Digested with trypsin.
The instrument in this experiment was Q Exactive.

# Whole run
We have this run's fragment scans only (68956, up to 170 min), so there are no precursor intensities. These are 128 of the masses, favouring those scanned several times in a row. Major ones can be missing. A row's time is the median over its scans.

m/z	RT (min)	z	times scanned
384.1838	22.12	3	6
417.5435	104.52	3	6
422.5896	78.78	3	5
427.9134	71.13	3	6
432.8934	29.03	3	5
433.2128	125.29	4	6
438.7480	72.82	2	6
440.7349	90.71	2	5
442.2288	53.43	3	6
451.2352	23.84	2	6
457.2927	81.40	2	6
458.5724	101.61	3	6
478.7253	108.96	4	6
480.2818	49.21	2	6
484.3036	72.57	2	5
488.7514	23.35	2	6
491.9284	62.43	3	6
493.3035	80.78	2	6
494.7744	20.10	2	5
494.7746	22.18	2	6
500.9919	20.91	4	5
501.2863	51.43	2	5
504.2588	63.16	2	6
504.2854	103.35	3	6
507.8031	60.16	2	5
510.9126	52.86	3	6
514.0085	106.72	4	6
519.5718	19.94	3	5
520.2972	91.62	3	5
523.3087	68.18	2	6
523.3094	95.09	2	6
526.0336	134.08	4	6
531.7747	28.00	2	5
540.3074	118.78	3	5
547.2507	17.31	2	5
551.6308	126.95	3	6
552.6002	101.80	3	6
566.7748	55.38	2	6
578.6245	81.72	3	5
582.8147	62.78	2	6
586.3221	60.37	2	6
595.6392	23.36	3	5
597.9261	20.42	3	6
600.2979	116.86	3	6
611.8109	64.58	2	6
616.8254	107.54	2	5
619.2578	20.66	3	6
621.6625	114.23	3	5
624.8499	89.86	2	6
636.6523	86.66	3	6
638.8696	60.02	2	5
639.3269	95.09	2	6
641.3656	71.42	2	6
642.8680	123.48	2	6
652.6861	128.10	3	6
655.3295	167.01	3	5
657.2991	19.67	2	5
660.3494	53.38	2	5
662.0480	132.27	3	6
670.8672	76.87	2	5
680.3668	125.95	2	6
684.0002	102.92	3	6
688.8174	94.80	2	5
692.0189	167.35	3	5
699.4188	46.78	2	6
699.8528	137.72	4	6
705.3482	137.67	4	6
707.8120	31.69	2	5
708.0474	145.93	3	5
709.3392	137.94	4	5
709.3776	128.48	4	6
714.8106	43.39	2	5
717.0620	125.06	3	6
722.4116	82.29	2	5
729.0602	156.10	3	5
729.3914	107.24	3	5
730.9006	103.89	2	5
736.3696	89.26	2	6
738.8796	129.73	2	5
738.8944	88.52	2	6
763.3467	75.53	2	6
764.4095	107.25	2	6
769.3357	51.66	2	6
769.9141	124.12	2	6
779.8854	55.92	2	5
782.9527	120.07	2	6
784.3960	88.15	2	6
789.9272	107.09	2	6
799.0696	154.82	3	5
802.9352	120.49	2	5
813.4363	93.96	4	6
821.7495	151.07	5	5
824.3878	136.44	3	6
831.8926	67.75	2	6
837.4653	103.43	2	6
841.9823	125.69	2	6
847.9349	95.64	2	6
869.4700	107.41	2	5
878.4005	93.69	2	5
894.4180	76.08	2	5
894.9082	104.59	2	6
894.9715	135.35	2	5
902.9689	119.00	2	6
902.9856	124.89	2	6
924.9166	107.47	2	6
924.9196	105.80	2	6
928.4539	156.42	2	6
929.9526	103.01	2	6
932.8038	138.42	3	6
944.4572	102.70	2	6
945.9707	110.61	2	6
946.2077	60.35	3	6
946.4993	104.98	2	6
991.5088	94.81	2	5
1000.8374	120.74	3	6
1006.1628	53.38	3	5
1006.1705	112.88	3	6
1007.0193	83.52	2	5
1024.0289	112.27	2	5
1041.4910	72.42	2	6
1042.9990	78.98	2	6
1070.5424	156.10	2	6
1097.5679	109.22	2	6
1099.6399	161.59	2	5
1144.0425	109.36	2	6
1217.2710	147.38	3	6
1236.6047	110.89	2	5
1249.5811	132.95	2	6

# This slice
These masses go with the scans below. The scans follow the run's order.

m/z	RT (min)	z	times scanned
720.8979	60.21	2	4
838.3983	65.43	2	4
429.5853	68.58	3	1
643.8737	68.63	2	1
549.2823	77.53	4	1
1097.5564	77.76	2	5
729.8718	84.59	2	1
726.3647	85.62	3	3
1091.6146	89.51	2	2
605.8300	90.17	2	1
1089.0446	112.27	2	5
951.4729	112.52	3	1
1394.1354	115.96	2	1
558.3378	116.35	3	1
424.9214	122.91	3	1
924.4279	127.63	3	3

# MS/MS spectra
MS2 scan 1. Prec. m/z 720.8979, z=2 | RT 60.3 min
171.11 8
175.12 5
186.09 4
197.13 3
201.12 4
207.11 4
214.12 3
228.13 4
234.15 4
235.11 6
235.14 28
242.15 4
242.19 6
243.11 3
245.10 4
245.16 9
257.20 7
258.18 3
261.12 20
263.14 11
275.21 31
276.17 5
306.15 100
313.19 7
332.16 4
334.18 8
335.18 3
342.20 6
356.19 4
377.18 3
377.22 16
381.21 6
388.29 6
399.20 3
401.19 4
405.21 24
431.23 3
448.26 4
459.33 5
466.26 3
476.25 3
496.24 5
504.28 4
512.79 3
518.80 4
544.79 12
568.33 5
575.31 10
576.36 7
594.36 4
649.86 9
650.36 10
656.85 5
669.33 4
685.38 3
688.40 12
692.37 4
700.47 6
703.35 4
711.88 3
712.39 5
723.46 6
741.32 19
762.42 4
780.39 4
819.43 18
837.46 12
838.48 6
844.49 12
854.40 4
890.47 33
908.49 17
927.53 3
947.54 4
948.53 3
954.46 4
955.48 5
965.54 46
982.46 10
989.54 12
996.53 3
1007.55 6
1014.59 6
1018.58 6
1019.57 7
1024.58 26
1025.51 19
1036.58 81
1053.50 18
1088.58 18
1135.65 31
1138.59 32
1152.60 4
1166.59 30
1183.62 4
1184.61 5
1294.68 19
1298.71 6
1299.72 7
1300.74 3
Fragment annotation: 171.11: VA internal, 207.11: AY-CO internal, 228.13: VAG internal, 235.11: AY internal, 235.14: YV-CO internal, 242.15: LQ internal, 242.19: LK internal, 257.20: y2-H2O+, 258.18: y2-NH3+, 263.14: YV internal, 275.21: y2+, 306.15: b3+, 313.19: LQA internal, 334.18: AYV internal, 377.22: a4+, 388.29: y3+, 405.21: b4+, 448.26: a5+, 459.33: y4+, 476.25: b5+, 518.80: y10++, 568.33: y11++, 649.86: y12++, 650.36: y12++ 13C, 685.38: y13++, 700.47: y6+, 712.39: precursor-NH3++, 741.32: b8+, 854.40: b9+, 954.46: a10+, 965.54: y9+, 982.46: b10+, 1018.58: y10-H2O+, 1019.57: y10-H2O+ 13C, 1025.51: a11+, 1036.58: y10+, 1053.50: b11+, 1135.65: y11+, 1138.59: a12+, 1166.59: b12+, 1294.68: b13+, 1298.71: y12+, 1299.72: y12+ 13C
Putative IDs: {"AAYVAGADLQALKK + a sodium ion in place of a proton (+21.982 Da) (site open)": "90%"}

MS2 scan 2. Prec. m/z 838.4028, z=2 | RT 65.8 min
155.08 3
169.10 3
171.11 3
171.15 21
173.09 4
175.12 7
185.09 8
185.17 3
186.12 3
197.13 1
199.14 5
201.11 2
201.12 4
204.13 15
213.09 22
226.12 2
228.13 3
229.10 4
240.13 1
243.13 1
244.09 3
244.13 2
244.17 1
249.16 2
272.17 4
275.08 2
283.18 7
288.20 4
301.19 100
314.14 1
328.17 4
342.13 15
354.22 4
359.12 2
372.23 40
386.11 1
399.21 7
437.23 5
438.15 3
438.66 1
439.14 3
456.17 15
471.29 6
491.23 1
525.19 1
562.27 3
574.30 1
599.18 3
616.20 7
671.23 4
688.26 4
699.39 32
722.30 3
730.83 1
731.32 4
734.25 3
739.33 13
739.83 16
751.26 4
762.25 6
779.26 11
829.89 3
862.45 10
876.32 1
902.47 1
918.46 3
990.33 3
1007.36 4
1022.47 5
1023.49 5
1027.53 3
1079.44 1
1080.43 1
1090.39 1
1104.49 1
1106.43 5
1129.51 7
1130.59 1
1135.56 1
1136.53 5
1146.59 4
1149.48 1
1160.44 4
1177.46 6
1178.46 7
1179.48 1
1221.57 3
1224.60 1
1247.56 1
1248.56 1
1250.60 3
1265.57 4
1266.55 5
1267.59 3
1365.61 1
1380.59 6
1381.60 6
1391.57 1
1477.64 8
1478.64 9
Fragment annotation: 155.08: PG internal, 169.10: AP internal, 171.11: VA internal, 171.15: a2+, 185.09: PD-CO internal, 186.12: y2-H2O+, 197.13: VP internal, 199.14: b2+, 201.11: PM-CO internal, 204.13: y2+, 213.09: PD internal, 226.12: APG internal, 229.10: PM internal, 244.09: EN internal, 275.08: NC(cam) internal, 283.18: y3-H2O+, 301.19: y3+, 328.17: PMV internal, 342.13: PDE internal, 354.22: y4-H2O+, 359.12: DEN internal, 372.23: y4+, 399.21: PMVA internal, 456.17: PDEN internal, 471.29: y5+, 491.23: YPMV internal, 616.20: PDENC(cam) internal, 699.39: y7+, 739.33: y13++, 739.83: y13++ 13C, 779.26: PDENC(cam)Y internal, 829.89: precursor-NH3++, 862.45: y8+, 1022.47: y9+, 1136.53: y10+, 1247.56: y11-H2O+, 1248.56: y11-H2O+ 13C, 1265.57: y11+, 1380.59: y12+, 1381.60: y12+ 13C, 1477.64: y13+, 1478.64: y13+ 13C
Putative IDs: {"VVPDENC(cam)YPMVAPGK": "99%"}

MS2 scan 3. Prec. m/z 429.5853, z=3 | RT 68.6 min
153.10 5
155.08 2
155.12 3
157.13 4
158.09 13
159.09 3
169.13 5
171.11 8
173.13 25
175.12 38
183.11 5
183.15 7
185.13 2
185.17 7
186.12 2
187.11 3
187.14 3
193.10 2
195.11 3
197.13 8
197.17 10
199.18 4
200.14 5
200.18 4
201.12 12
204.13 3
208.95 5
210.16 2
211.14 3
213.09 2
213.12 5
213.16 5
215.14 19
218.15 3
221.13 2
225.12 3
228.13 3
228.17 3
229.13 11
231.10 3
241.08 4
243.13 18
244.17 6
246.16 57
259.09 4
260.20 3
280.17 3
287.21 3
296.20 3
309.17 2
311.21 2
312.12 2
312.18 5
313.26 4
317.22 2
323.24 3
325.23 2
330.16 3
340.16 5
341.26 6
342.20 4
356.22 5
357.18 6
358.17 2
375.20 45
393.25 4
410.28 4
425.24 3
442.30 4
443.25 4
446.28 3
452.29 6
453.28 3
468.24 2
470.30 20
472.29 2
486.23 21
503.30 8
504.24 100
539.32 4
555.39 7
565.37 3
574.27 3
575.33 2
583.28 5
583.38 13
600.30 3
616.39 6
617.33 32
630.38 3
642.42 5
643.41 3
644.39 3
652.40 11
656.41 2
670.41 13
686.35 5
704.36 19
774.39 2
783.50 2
Fragment annotation: 158.09: y1-NH3+, 173.13: LS-CO internal, 175.12: y1+, 183.11: LS-H2O internal, 185.17: VL-CO internal, 200.18: a2+, 201.12: LS internal, 210.16: b2-H2O+, 211.14: b2-NH3+, 213.16: VL internal, 215.14: LE-CO internal, 225.12: LE-H2O internal, 228.17: b2+, 229.13: y2-NH3+, 231.10: EE-CO internal, 241.08: EE-H2O internal, 243.13: LE internal, 246.16: y2+, 259.09: EE internal, 309.17: y5++, 313.26: a3+, 323.24: b3-H2O+, 330.16: ELS internal, 341.26: b3+, 342.20: VLE internal, 356.22: LEL internal, 358.17: y3-NH3+, 375.20: y3+, 442.30: a4+, 443.25: LELS internal, 452.29: b4-H2O+, 470.30: b4+, 486.23: y4-H2O+, 504.24: y4+, 555.39: a5+, 565.37: b5-H2O+, 583.38: b5+, 600.30: y5-NH3+, 617.33: y5+, 642.42: a6+, 652.40: b6-H2O+, 670.41: b6+, 686.35: y6-H2O+, 704.36: y6+, 783.50: b7+
Putative IDs: {"KVLELSLEEAR": "99%"}

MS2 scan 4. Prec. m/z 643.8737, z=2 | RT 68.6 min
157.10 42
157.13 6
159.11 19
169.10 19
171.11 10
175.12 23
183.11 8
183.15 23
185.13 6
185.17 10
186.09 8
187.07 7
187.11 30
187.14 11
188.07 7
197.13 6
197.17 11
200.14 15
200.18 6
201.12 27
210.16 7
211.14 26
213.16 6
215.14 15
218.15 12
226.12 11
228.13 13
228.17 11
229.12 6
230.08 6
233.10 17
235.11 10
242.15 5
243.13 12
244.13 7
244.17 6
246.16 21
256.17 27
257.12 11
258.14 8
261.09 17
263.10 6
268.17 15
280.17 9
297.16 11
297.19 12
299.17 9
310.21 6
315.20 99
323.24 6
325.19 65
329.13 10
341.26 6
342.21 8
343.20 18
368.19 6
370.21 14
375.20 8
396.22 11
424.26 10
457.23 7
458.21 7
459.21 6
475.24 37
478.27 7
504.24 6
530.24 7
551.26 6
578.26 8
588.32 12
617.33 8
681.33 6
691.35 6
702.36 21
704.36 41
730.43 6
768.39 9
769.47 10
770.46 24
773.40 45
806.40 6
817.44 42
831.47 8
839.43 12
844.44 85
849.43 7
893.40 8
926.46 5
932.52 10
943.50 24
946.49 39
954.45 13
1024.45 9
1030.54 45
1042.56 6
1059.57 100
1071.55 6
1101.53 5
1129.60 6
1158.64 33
Same neutral mass as scan 3, in a different charge state and at about the same time. Shared peaks include scan 3's b2+, b3+, y1+, y2+, y3+, y4+, y5+ and y6+.
Fragment annotation: 175.12: y1+, 200.18: a2+, 210.16: b2-H2O+, 211.14: b2-NH3+, 228.17: b2+, 246.16: y2+, 323.24: b3-H2O+, 341.26: b3+, 375.20: y3+, 459.21: SLEE internal, 504.24: y4+, 617.33: y5+, 704.36: y6+, 817.44: y7+, 946.49: y8+, 1059.57: y9+, 1158.64: y10+
Putative IDs: {"KVLELSLEEAR": "99%"}

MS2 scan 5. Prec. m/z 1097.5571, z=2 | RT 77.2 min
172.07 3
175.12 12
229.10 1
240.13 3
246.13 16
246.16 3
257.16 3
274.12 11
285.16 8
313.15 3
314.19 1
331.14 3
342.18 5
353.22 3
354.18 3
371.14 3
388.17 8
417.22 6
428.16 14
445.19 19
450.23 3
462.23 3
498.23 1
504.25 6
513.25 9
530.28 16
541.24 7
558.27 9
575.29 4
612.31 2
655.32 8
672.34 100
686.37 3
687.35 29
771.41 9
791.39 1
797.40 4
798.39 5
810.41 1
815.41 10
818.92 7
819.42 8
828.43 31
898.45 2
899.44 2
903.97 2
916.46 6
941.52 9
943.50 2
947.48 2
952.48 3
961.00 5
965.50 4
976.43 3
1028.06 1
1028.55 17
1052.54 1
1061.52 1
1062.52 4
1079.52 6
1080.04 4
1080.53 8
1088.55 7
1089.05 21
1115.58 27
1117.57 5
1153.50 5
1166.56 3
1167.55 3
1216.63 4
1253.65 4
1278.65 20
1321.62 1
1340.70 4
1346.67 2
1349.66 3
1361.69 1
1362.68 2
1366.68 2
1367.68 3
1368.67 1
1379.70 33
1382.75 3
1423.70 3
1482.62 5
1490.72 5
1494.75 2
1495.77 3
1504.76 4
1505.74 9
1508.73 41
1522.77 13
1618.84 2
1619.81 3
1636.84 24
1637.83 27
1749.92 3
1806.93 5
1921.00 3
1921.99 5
Fragment annotation: 172.07: NG internal, 175.12: y1+, 246.13: a2+, 246.16: y2+, 274.12: b2+, 285.16: LNG internal, 313.15: PASG internal, 371.14: b3-NH3+, 388.17: b3+, 417.22: y4+, 428.16: b4-NH3+, 445.19: b4+, 498.23: PASGNA internal, 504.25: y5+, 530.28: a5+, 541.24: b5-NH3+, 558.27: b5+, 575.29: y6+, 655.32: y7-NH3+, 672.34: y7+, 686.37: b6+, 771.41: y8+, 797.40: b7-H2O+, 798.39: b7-NH3+, 810.41: b15++, 815.41: b7+, 818.92: y16++, 819.42: y16++ 13C, 828.43: y9+, 898.45: b8-H2O+, 899.44: b8-NH3+, 903.97: y18++, 916.46: b8+, 941.52: y10+, 952.48: y19-NH3++, 961.00: y19++, 1028.55: y11+, 1061.52: b9-H2O+, 1079.52: b9+, 1080.53: b9+ 13C, 1088.55: precursor-H2O++, 1089.05: precursor-NH3++, 1115.58: y12+, 1166.56: b10+, 1278.65: y13+, 1361.69: y14-H2O+, 1362.68: y14-NH3+, 1366.68: b12+, 1367.68: b12+ 13C, 1379.70: y14+, 1423.70: b13+, 1490.72: y15-H2O+, 1504.76: b14-H2O+, 1505.74: b14-NH3+, 1508.73: y15+, 1522.77: b14+, 1619.81: b15+, 1636.84: y16+, 1637.83: y16+ 13C, 1749.92: y17+, 1806.93: y18+, 1921.00: y19+, 1921.99: y19+ 13C
Putative IDs: {"C(cam)LNGLKETYSSLGVPASGNAR": "99%"}

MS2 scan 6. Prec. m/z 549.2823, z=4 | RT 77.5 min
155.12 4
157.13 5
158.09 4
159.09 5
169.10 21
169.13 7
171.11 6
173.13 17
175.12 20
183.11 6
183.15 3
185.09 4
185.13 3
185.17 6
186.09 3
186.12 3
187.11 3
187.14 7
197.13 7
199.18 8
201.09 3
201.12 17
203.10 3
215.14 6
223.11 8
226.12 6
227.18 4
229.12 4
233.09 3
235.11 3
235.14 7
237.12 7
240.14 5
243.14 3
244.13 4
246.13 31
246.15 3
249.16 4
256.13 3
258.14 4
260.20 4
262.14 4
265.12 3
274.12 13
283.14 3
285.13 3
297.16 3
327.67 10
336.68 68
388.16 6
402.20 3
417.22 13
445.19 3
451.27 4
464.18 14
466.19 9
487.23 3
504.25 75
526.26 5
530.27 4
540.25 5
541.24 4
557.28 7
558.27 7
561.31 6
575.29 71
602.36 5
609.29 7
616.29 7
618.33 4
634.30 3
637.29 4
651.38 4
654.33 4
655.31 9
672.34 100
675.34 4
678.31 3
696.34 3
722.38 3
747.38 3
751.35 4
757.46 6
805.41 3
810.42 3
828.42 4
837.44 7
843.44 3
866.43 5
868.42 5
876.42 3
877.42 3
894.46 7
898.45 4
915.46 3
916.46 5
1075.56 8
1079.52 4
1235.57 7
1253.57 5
The same neutral mass as scan 5, at another charge and at about the same time. The peaks in common include scan 5's b9+, b15++, y1+, y2+, y4+, y5+, y6+ and y7+.
Fragment annotation: 158.09: y1-NH3+, 169.10: PA internal, 169.13: VP-CO internal, 171.11: GL internal, 173.13: SL-CO internal, 175.12: y1+, 183.11: SL-H2O internal, 186.09: NA internal, 197.13: VP internal, 201.12: SL internal, 237.12: TY-CO internal, 240.14: KE-H2O internal, 246.13: a2+, 246.15: y2+, 256.13: PAS internal, 258.14: KE internal, 265.12: TY internal, 274.12: b2+, 327.67: y7-H2O++, 336.68: y7++, 388.16: b3+, 417.22: y4+, 445.19: b4+, 504.25: y5+, 530.27: a5+, 541.24: b5-NH3+, 557.28: y6-H2O+, 558.27: b5+, 575.29: y6+, 654.33: y7-H2O+, 672.34: y7+, 810.42: b15++, 898.45: b8-H2O+, 916.46: b8+, 1079.52: b9+, 1235.57: b11-H2O+
Putative IDs: {"C(cam)LNGLKETYSSLGVPASGNAR": "99%"}

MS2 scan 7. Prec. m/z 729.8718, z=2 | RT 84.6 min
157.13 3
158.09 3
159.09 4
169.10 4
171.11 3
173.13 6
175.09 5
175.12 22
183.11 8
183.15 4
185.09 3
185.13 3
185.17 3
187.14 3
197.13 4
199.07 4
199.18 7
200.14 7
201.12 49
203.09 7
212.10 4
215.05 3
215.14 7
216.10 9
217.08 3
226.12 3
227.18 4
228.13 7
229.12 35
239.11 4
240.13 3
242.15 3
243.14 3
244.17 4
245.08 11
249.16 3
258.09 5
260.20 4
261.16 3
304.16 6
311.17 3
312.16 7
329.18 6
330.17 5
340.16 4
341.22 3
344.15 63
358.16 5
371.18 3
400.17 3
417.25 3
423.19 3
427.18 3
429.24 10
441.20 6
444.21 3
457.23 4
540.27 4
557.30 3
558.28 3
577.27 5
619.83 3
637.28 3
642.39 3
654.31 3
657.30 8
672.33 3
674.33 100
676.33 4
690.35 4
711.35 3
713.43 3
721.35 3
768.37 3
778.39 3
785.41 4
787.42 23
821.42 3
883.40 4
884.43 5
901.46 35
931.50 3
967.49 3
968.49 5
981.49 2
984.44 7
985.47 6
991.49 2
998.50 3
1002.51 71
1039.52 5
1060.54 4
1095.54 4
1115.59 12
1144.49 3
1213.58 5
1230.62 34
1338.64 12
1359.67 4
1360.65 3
Fragment annotation: 158.09: y1-NH3+, 175.12: y1+, 187.14: IT-CO internal, 197.13: IT-H2O internal, 200.14: NL-CO internal, 201.12: a2+, 215.14: IT internal, 216.10: TN internal, 217.08: ED-CO internal, 228.13: NL internal, 229.12: b2+, 243.14: IE internal, 245.08: ED internal, 258.09: PC(cam) internal, 304.16: y2+, 311.17: ITN-H2O internal, 312.16: DIT-H2O internal, 329.18: ITN internal, 330.17: DIT internal, 344.15: b3+, 358.16: EDI internal, 371.18: LPC(cam) internal, 417.25: y3+, 429.24: a4+, 444.21: DITN internal, 457.23: b4+, 540.27: b5-H2O+, 558.28: b5+, 577.27: y4+, 654.31: b6-H2O+, 657.30: y5-NH3+, 672.33: b6+, 674.33: y5+, 721.35: precursor-NH3++, 768.37: b7-NH3+, 785.41: b7+, 787.42: y6+, 884.43: y7-NH3+, 901.46: y7+, 1002.51: y8+, 1115.59: y9+, 1213.58: y10-NH3+, 1230.62: y10+, 1359.67: y11+
Putative IDs: {"VEDITNLPC(cam)IER": "99%"}

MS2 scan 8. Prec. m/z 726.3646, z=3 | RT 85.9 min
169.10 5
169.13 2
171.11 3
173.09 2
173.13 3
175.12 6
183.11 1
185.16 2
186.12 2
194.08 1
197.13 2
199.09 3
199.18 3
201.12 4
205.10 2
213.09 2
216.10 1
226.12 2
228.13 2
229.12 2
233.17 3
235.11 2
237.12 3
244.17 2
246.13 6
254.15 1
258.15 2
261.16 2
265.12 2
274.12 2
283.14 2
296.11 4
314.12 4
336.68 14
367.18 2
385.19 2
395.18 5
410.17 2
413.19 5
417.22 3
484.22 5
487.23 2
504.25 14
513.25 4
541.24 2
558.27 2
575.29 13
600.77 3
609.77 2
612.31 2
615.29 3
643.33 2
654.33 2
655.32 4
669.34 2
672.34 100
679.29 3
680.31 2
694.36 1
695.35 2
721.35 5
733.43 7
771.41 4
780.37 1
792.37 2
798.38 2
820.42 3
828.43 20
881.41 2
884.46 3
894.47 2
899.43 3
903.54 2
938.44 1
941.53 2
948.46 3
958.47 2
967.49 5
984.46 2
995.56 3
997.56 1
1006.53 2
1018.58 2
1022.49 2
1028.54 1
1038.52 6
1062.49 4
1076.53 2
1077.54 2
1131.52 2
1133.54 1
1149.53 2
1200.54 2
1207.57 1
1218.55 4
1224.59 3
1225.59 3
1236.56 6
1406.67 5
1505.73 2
Against scan 5, this peptide measures about 17.03 Da lighter. The peaks in common include scan 5's y1+, y4+, y5+, y6+, y7+, y8+, y9+ and y10+. Shifted by that mass: that scan's b5+ to 541.24, b6+ to 669.34, b7+ to 798.38, b8+ to 899.43, b9+ to 1062.49.
Fragment annotation: 169.10: PA internal, 169.13: VP-CO internal, 171.11: GL internal, 173.13: SL-CO internal, 175.12: y1+, 183.11: SL-H2O internal, 197.13: VP internal, 201.12: SL internal, 216.10: ASG internal, 237.12: TY-CO internal, 246.13: a2+, 254.15: GVP internal, 258.15: KE internal, 265.12: TY internal, 274.12: b2+, 336.68: y7++, 417.22: y4+, 487.23: y5-NH3+, 504.25: y5+, 513.25: a5+, 541.24: b5+, 575.29: y6+, 609.77: b11-H2O++, 654.33: y7-H2O+, 655.32: y7-NH3+, 669.34: b6+, 672.34: y7+, 771.41: y8+, 780.37: b7-H2O+, 798.38: b7+, 828.43: y9+, 899.43: b8+, 941.53: y10+, 1062.49: b9+, 1131.52: b10-H2O+, 1149.53: b10+, 1218.55: b11-H2O+, 1236.56: b11+, 1406.67: b13+, 1505.73: b14+
Putative IDs: {"C(cam)LN(-nh3)GLKETYSSLGVPASGNAR": "70%", "none of these": "30%"}

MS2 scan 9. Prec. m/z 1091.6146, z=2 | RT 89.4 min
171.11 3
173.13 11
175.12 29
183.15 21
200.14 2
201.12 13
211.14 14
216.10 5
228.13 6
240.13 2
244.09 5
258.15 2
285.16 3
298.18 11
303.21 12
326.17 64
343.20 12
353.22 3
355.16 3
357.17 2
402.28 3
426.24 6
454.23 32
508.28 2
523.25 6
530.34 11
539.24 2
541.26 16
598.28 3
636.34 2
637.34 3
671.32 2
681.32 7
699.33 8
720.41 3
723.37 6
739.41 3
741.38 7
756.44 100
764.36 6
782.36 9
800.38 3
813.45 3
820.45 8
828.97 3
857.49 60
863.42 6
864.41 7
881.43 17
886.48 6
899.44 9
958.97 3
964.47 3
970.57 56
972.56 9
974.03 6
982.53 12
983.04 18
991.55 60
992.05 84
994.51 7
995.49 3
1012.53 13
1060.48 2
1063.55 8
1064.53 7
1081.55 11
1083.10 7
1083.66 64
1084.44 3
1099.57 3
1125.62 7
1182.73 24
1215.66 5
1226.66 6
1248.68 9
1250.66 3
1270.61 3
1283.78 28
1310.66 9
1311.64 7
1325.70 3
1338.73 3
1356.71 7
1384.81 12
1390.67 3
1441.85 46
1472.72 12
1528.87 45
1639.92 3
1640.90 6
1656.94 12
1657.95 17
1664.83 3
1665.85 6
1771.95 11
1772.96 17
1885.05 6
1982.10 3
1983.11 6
Fragment annotation: no ion series assigned
Putative IDs: not identified

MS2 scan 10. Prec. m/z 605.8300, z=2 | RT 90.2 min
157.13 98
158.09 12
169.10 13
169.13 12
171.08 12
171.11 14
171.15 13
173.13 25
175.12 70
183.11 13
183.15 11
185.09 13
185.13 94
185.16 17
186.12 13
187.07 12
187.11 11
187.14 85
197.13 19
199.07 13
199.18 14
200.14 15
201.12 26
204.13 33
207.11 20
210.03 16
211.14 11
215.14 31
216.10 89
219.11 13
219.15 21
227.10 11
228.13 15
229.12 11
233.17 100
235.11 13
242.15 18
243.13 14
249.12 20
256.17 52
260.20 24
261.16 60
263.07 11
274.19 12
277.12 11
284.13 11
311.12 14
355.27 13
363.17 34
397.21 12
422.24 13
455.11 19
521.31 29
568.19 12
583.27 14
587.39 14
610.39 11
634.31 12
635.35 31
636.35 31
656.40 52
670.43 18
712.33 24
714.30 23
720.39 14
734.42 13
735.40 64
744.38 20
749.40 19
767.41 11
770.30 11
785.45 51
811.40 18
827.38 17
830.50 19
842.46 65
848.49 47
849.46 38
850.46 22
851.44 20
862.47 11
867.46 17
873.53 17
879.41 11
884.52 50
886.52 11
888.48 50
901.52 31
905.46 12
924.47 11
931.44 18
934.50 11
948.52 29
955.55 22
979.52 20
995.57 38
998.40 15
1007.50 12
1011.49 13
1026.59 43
Fragment annotation: 187.11: y2-NH3+, 199.07: b2-NH3+, 204.13: y2+, 216.10: b2+, 363.17: b3+, 712.33: b6+, 735.40: y7+, 811.40: b7+, 848.49: y8+
Putative IDs: {"TNFIVDVPVGK with a sodium ion in place of a proton (+21.982 Da); the site is not settled": "90%"}

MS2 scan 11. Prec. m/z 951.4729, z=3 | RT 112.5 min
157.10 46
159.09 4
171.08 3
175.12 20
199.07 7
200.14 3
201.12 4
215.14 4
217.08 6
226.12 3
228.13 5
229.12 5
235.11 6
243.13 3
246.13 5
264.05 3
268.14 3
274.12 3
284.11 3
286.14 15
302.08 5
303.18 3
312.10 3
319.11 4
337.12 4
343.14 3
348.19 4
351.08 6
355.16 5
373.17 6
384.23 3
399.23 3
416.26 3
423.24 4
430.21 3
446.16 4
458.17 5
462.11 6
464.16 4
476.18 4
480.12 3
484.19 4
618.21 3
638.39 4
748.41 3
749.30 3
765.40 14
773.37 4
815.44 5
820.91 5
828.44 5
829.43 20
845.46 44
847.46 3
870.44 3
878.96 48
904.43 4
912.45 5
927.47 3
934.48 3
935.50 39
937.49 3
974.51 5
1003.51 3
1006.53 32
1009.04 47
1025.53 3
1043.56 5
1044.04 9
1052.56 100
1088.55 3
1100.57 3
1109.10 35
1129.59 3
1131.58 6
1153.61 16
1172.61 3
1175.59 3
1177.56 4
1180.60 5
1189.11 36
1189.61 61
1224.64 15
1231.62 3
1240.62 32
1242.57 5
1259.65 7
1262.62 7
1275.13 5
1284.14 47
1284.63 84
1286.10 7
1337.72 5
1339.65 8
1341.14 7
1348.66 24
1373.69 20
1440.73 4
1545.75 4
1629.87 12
Fragment annotation: 175.12: y1+, 199.07: ES-H2O internal, 200.14: VQ-CO internal, 201.12: a2+, 217.08: ES internal, 228.13: VQ internal, 229.12: b2+, 235.11: SF internal, 246.13: C(cam)L-CO internal, 274.12: C(cam)L internal, 286.14: PTS internal, 303.18: y2+, 348.19: LSF internal, 384.23: VQR internal, 416.26: y3+, 423.24: y7++, 430.21: PGFQ internal, 458.17: b4-H2O+, 476.18: b4+, 618.21: b5-H2O+, 748.41: y6+, 749.30: b6+, 765.40: y13++, 820.91: y14-NH3++, 828.44: y7-NH3+, 829.43: y14++, 845.46: y7+, 870.44: y15-NH3++, 878.96: y15++, 935.50: y16++, 974.51: y8+, 1009.04: y17++, 1044.04: y18-NH3++, 1052.56: y18++, 1088.55: y9+, 1100.57: y19-NH3++, 1109.10: y19++, 1175.59: y10+, 1180.60: y20-NH3++, 1189.11: y20++, 1189.61: y20++ 13C, 1339.65: b23++, 1373.69: y12+
Putative IDs: {"VESC(cam)C(cam)LSFIVQRPTSNEPGFQLQR": "99%"}

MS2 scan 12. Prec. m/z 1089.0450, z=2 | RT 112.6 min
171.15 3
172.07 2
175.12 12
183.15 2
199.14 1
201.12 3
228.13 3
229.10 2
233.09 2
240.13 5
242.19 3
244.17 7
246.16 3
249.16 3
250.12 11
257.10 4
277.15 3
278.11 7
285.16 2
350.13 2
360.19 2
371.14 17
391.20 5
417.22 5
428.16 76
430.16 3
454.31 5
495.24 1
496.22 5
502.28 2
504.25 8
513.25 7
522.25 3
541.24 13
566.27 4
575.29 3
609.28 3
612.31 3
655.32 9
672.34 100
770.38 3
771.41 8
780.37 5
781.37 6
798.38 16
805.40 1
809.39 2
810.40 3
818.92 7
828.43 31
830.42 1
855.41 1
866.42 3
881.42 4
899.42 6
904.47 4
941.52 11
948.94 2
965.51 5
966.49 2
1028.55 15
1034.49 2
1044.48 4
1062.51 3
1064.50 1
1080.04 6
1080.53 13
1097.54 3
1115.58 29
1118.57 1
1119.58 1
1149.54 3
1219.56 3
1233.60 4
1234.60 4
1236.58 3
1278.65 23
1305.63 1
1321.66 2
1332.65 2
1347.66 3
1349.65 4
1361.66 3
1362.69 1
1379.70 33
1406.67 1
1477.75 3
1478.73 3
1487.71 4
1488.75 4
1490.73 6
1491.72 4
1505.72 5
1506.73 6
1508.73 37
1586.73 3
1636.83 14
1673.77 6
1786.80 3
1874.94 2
Compared with scan 5, the neutral mass is about 17.02 Da lighter. The peaks in common include that scan's y10+, y11+, y12+, y13+, y14+, y15+, y16+ and y16++. Moved by the same mass: scan 5's b2+ to 257.10, b3+ to 371.14, b4+ to 428.16, b5+ to 541.24, b7+ to 798.38.
Fragment annotation: 172.07: NG internal, 175.12: y1+, 201.12: SL internal, 228.13: LN internal, 229.10: a2+, 242.19: LK internal, 246.16: y2+, 257.10: b2+, 285.16: LNG internal, 360.19: y3+, 371.14: b3+, 417.22: y4+, 428.16: b4+, 504.25: y5+, 513.25: a5+, 541.24: b5+, 575.29: y6+, 655.32: y7-NH3+, 672.34: y7+, 770.38: a7+, 771.41: y8+, 780.37: b7-H2O+, 798.38: b7+, 810.40: y16-NH3++, 818.92: y16++, 828.43: y9+, 881.42: b8-H2O+, 899.42: b8+, 941.52: y10+, 1028.55: y11+, 1034.49: a9+, 1044.48: b9-H2O+, 1062.51: b9+, 1080.04: precursor-H2O++, 1080.53: precursor-NH3++, 1115.58: y12+, 1149.54: b10+, 1278.65: y13+, 1349.65: b12+, 1379.70: y14+, 1406.67: b13+, 1487.71: b14-H2O+, 1490.73: y15-H2O+, 1491.72: y15-NH3+, 1505.72: b14+, 1506.73: b14+ 13C, 1508.73: y15+, 1636.83: y16+
Putative IDs: {"C(pyrocam)LNGLKETYSSLGVPASGNAR": "75%", "none of these": "25%"}

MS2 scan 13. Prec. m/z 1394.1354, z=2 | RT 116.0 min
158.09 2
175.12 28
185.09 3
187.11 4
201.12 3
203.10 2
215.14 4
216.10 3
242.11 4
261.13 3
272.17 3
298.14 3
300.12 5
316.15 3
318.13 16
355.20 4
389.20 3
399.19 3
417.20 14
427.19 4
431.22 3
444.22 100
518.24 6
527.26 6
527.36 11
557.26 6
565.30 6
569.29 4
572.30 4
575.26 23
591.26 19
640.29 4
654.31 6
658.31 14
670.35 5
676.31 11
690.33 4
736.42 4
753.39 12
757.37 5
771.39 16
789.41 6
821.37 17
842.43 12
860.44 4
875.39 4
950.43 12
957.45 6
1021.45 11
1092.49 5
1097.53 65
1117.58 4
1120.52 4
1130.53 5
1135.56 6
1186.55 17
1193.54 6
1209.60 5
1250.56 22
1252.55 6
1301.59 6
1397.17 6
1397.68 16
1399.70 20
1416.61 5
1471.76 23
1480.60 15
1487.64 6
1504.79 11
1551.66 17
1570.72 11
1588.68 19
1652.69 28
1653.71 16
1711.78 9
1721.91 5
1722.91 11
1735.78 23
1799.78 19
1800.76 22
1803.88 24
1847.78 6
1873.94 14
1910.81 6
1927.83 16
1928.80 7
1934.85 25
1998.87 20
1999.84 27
Fragment annotation: no ion series assigned
Putative IDs: no confident match

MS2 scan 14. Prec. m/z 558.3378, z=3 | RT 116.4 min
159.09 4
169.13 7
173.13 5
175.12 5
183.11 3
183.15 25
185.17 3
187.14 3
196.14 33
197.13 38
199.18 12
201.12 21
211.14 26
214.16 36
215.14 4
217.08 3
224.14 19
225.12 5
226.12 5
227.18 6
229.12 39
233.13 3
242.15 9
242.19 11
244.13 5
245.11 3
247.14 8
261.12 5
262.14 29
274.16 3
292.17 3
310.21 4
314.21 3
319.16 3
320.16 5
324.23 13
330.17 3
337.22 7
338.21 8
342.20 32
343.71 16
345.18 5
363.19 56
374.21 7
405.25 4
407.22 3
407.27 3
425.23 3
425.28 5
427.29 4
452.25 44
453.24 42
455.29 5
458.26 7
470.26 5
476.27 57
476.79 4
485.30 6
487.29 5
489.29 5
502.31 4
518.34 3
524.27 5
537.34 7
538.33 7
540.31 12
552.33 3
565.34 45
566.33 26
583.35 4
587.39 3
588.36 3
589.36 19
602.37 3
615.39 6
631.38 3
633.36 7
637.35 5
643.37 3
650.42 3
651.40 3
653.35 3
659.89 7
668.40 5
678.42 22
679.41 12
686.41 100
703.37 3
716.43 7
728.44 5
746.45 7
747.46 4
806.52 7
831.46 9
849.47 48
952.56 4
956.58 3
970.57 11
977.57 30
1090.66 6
Fragment annotation: 183.15: PI-CO internal, 187.14: IT-CO internal, 197.13: IT-H2O internal, 199.18: II-CO internal, 201.12: ID-CO internal, 211.14: PI internal, 214.16: a2+, 215.14: IT internal, 217.08: TD internal, 224.14: b2-H2O+, 225.12: b2-NH3+, 227.18: II internal, 229.12: ID internal, 233.13: YP-CO internal, 242.15: b2+, 242.19: IK internal, 244.13: y2-H2O+, 245.11: y2-NH3+, 261.12: YP internal, 262.14: y2+, 292.17: KY internal, 324.23: PII internal, 330.17: ITD internal, 337.22: b3-H2O+, 338.21: b3-NH3+, 342.20: IID internal, 343.71: y6++, 345.18: y3-H2O+, 363.19: y3+, 374.21: YPI internal, 405.25: IKY internal, 425.28: PIIT internal, 452.25: b4-H2O+, 453.24: b4-NH3+, 455.29: IIDL internal, 458.26: y4-H2O+, 476.27: y4+, 485.30: b8-H2O++, 487.29: YPII internal, 489.29: y8++, 502.31: IKYP internal, 518.34: LIKY internal, 552.33: precursor-H2O+++, 565.34: b5-H2O+, 583.35: b5+, 589.36: y5+, 602.37: y10++, 659.89: y11++, 668.40: y6-H2O+, 678.42: b6-H2O+, 686.41: y6+, 716.43: y12++, 806.52: b7-H2O+, 831.46: y7-H2O+, 849.47: y7+, 970.57: b8-NH3+, 977.57: y8+, 1090.66: y9+
Putative IDs: {"QIIDLIKYPIITDK": "99%"}

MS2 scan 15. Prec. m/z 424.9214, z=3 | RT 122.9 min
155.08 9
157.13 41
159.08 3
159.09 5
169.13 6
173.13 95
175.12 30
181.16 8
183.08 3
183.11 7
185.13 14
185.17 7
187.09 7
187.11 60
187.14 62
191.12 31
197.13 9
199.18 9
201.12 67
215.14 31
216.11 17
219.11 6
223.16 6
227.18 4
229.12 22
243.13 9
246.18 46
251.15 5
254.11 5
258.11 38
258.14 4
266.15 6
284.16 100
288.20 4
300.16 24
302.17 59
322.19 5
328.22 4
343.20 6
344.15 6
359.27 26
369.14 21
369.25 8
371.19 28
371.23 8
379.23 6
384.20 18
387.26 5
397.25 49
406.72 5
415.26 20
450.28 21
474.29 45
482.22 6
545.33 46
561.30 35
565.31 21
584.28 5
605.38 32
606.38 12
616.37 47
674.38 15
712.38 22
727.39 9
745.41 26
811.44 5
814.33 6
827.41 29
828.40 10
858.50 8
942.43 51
Fragment annotation: 173.13: a2+, 183.11: b2-H2O+, 187.14: LT-CO internal, 197.13: LT-H2O internal, 199.18: LL-CO internal, 201.12: b2+, 215.14: LT internal, 227.18: LL internal, 229.12: DL internal, 243.13: LE internal, 246.18: y2+, 258.11: AAD internal, 284.16: b3-H2O+, 300.16: ADL internal, 302.17: b3+, 328.22: LTL internal, 359.27: y3+, 371.19: AADL internal, 387.26: a4+, 397.25: b4-H2O+, 415.26: b4+, 474.29: y4+, 545.33: y5+, 616.37: y6+, 727.39: y7-H2O+, 745.41: y7+, 858.50: y8+
Putative IDs: {"SLTLLEAADLVK": "99%"}

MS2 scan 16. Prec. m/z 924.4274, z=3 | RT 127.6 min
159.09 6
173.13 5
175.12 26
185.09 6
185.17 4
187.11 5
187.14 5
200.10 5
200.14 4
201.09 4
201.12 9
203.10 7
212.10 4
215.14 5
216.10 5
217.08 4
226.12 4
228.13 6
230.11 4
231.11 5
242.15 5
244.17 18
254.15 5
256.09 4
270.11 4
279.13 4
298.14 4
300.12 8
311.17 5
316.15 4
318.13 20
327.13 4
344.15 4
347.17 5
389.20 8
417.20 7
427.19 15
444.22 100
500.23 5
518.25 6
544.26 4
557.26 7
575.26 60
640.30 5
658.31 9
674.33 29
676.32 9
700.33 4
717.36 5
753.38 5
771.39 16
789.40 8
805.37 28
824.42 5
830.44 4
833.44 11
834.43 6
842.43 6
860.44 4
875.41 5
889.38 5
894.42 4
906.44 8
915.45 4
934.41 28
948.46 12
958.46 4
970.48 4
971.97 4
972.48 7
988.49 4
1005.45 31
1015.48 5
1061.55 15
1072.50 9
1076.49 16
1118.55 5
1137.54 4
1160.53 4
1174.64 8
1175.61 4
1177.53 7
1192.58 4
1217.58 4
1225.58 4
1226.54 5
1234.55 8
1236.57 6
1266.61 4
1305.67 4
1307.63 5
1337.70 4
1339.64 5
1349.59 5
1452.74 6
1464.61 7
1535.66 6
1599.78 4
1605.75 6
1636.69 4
Fragment annotation: no ion series assigned
Putative IDs: no confident match

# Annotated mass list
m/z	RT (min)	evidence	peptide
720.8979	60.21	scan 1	AAYVAGADLQALKK, carrying a sodium ion in place of a proton (+21.982 Da) at an undetermined site
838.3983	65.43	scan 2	VVPDENC(cam)YPMVAPGK
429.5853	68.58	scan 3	KVLELSLEEAR
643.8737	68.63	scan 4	KVLELSLEEAR
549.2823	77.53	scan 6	C(cam)LNGLKETYSSLGVPASGNAR
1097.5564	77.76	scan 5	C(cam)LNGLKETYSSLGVPASGNAR
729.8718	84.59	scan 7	VEDITNLPC(cam)IER
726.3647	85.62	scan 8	C(cam)LN(-nh3)GLKETYSSLGVPASGNAR (uncertain)
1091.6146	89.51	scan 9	unassigned
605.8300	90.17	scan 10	TNFIVDVPVGK and a sodium ion in place of a proton (+21.982 Da), position not fixed by the fragments
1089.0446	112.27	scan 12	C(pyrocam)LNGLKETYSSLGVPASGNAR (uncertain)
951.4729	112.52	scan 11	VESC(cam)C(cam)LSFIVQRPTSNEPGFQLQR
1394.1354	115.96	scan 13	unassigned
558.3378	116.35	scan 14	QIIDLIKYPIITDK
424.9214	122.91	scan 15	SLTLLEAADLVK
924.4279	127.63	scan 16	unassigned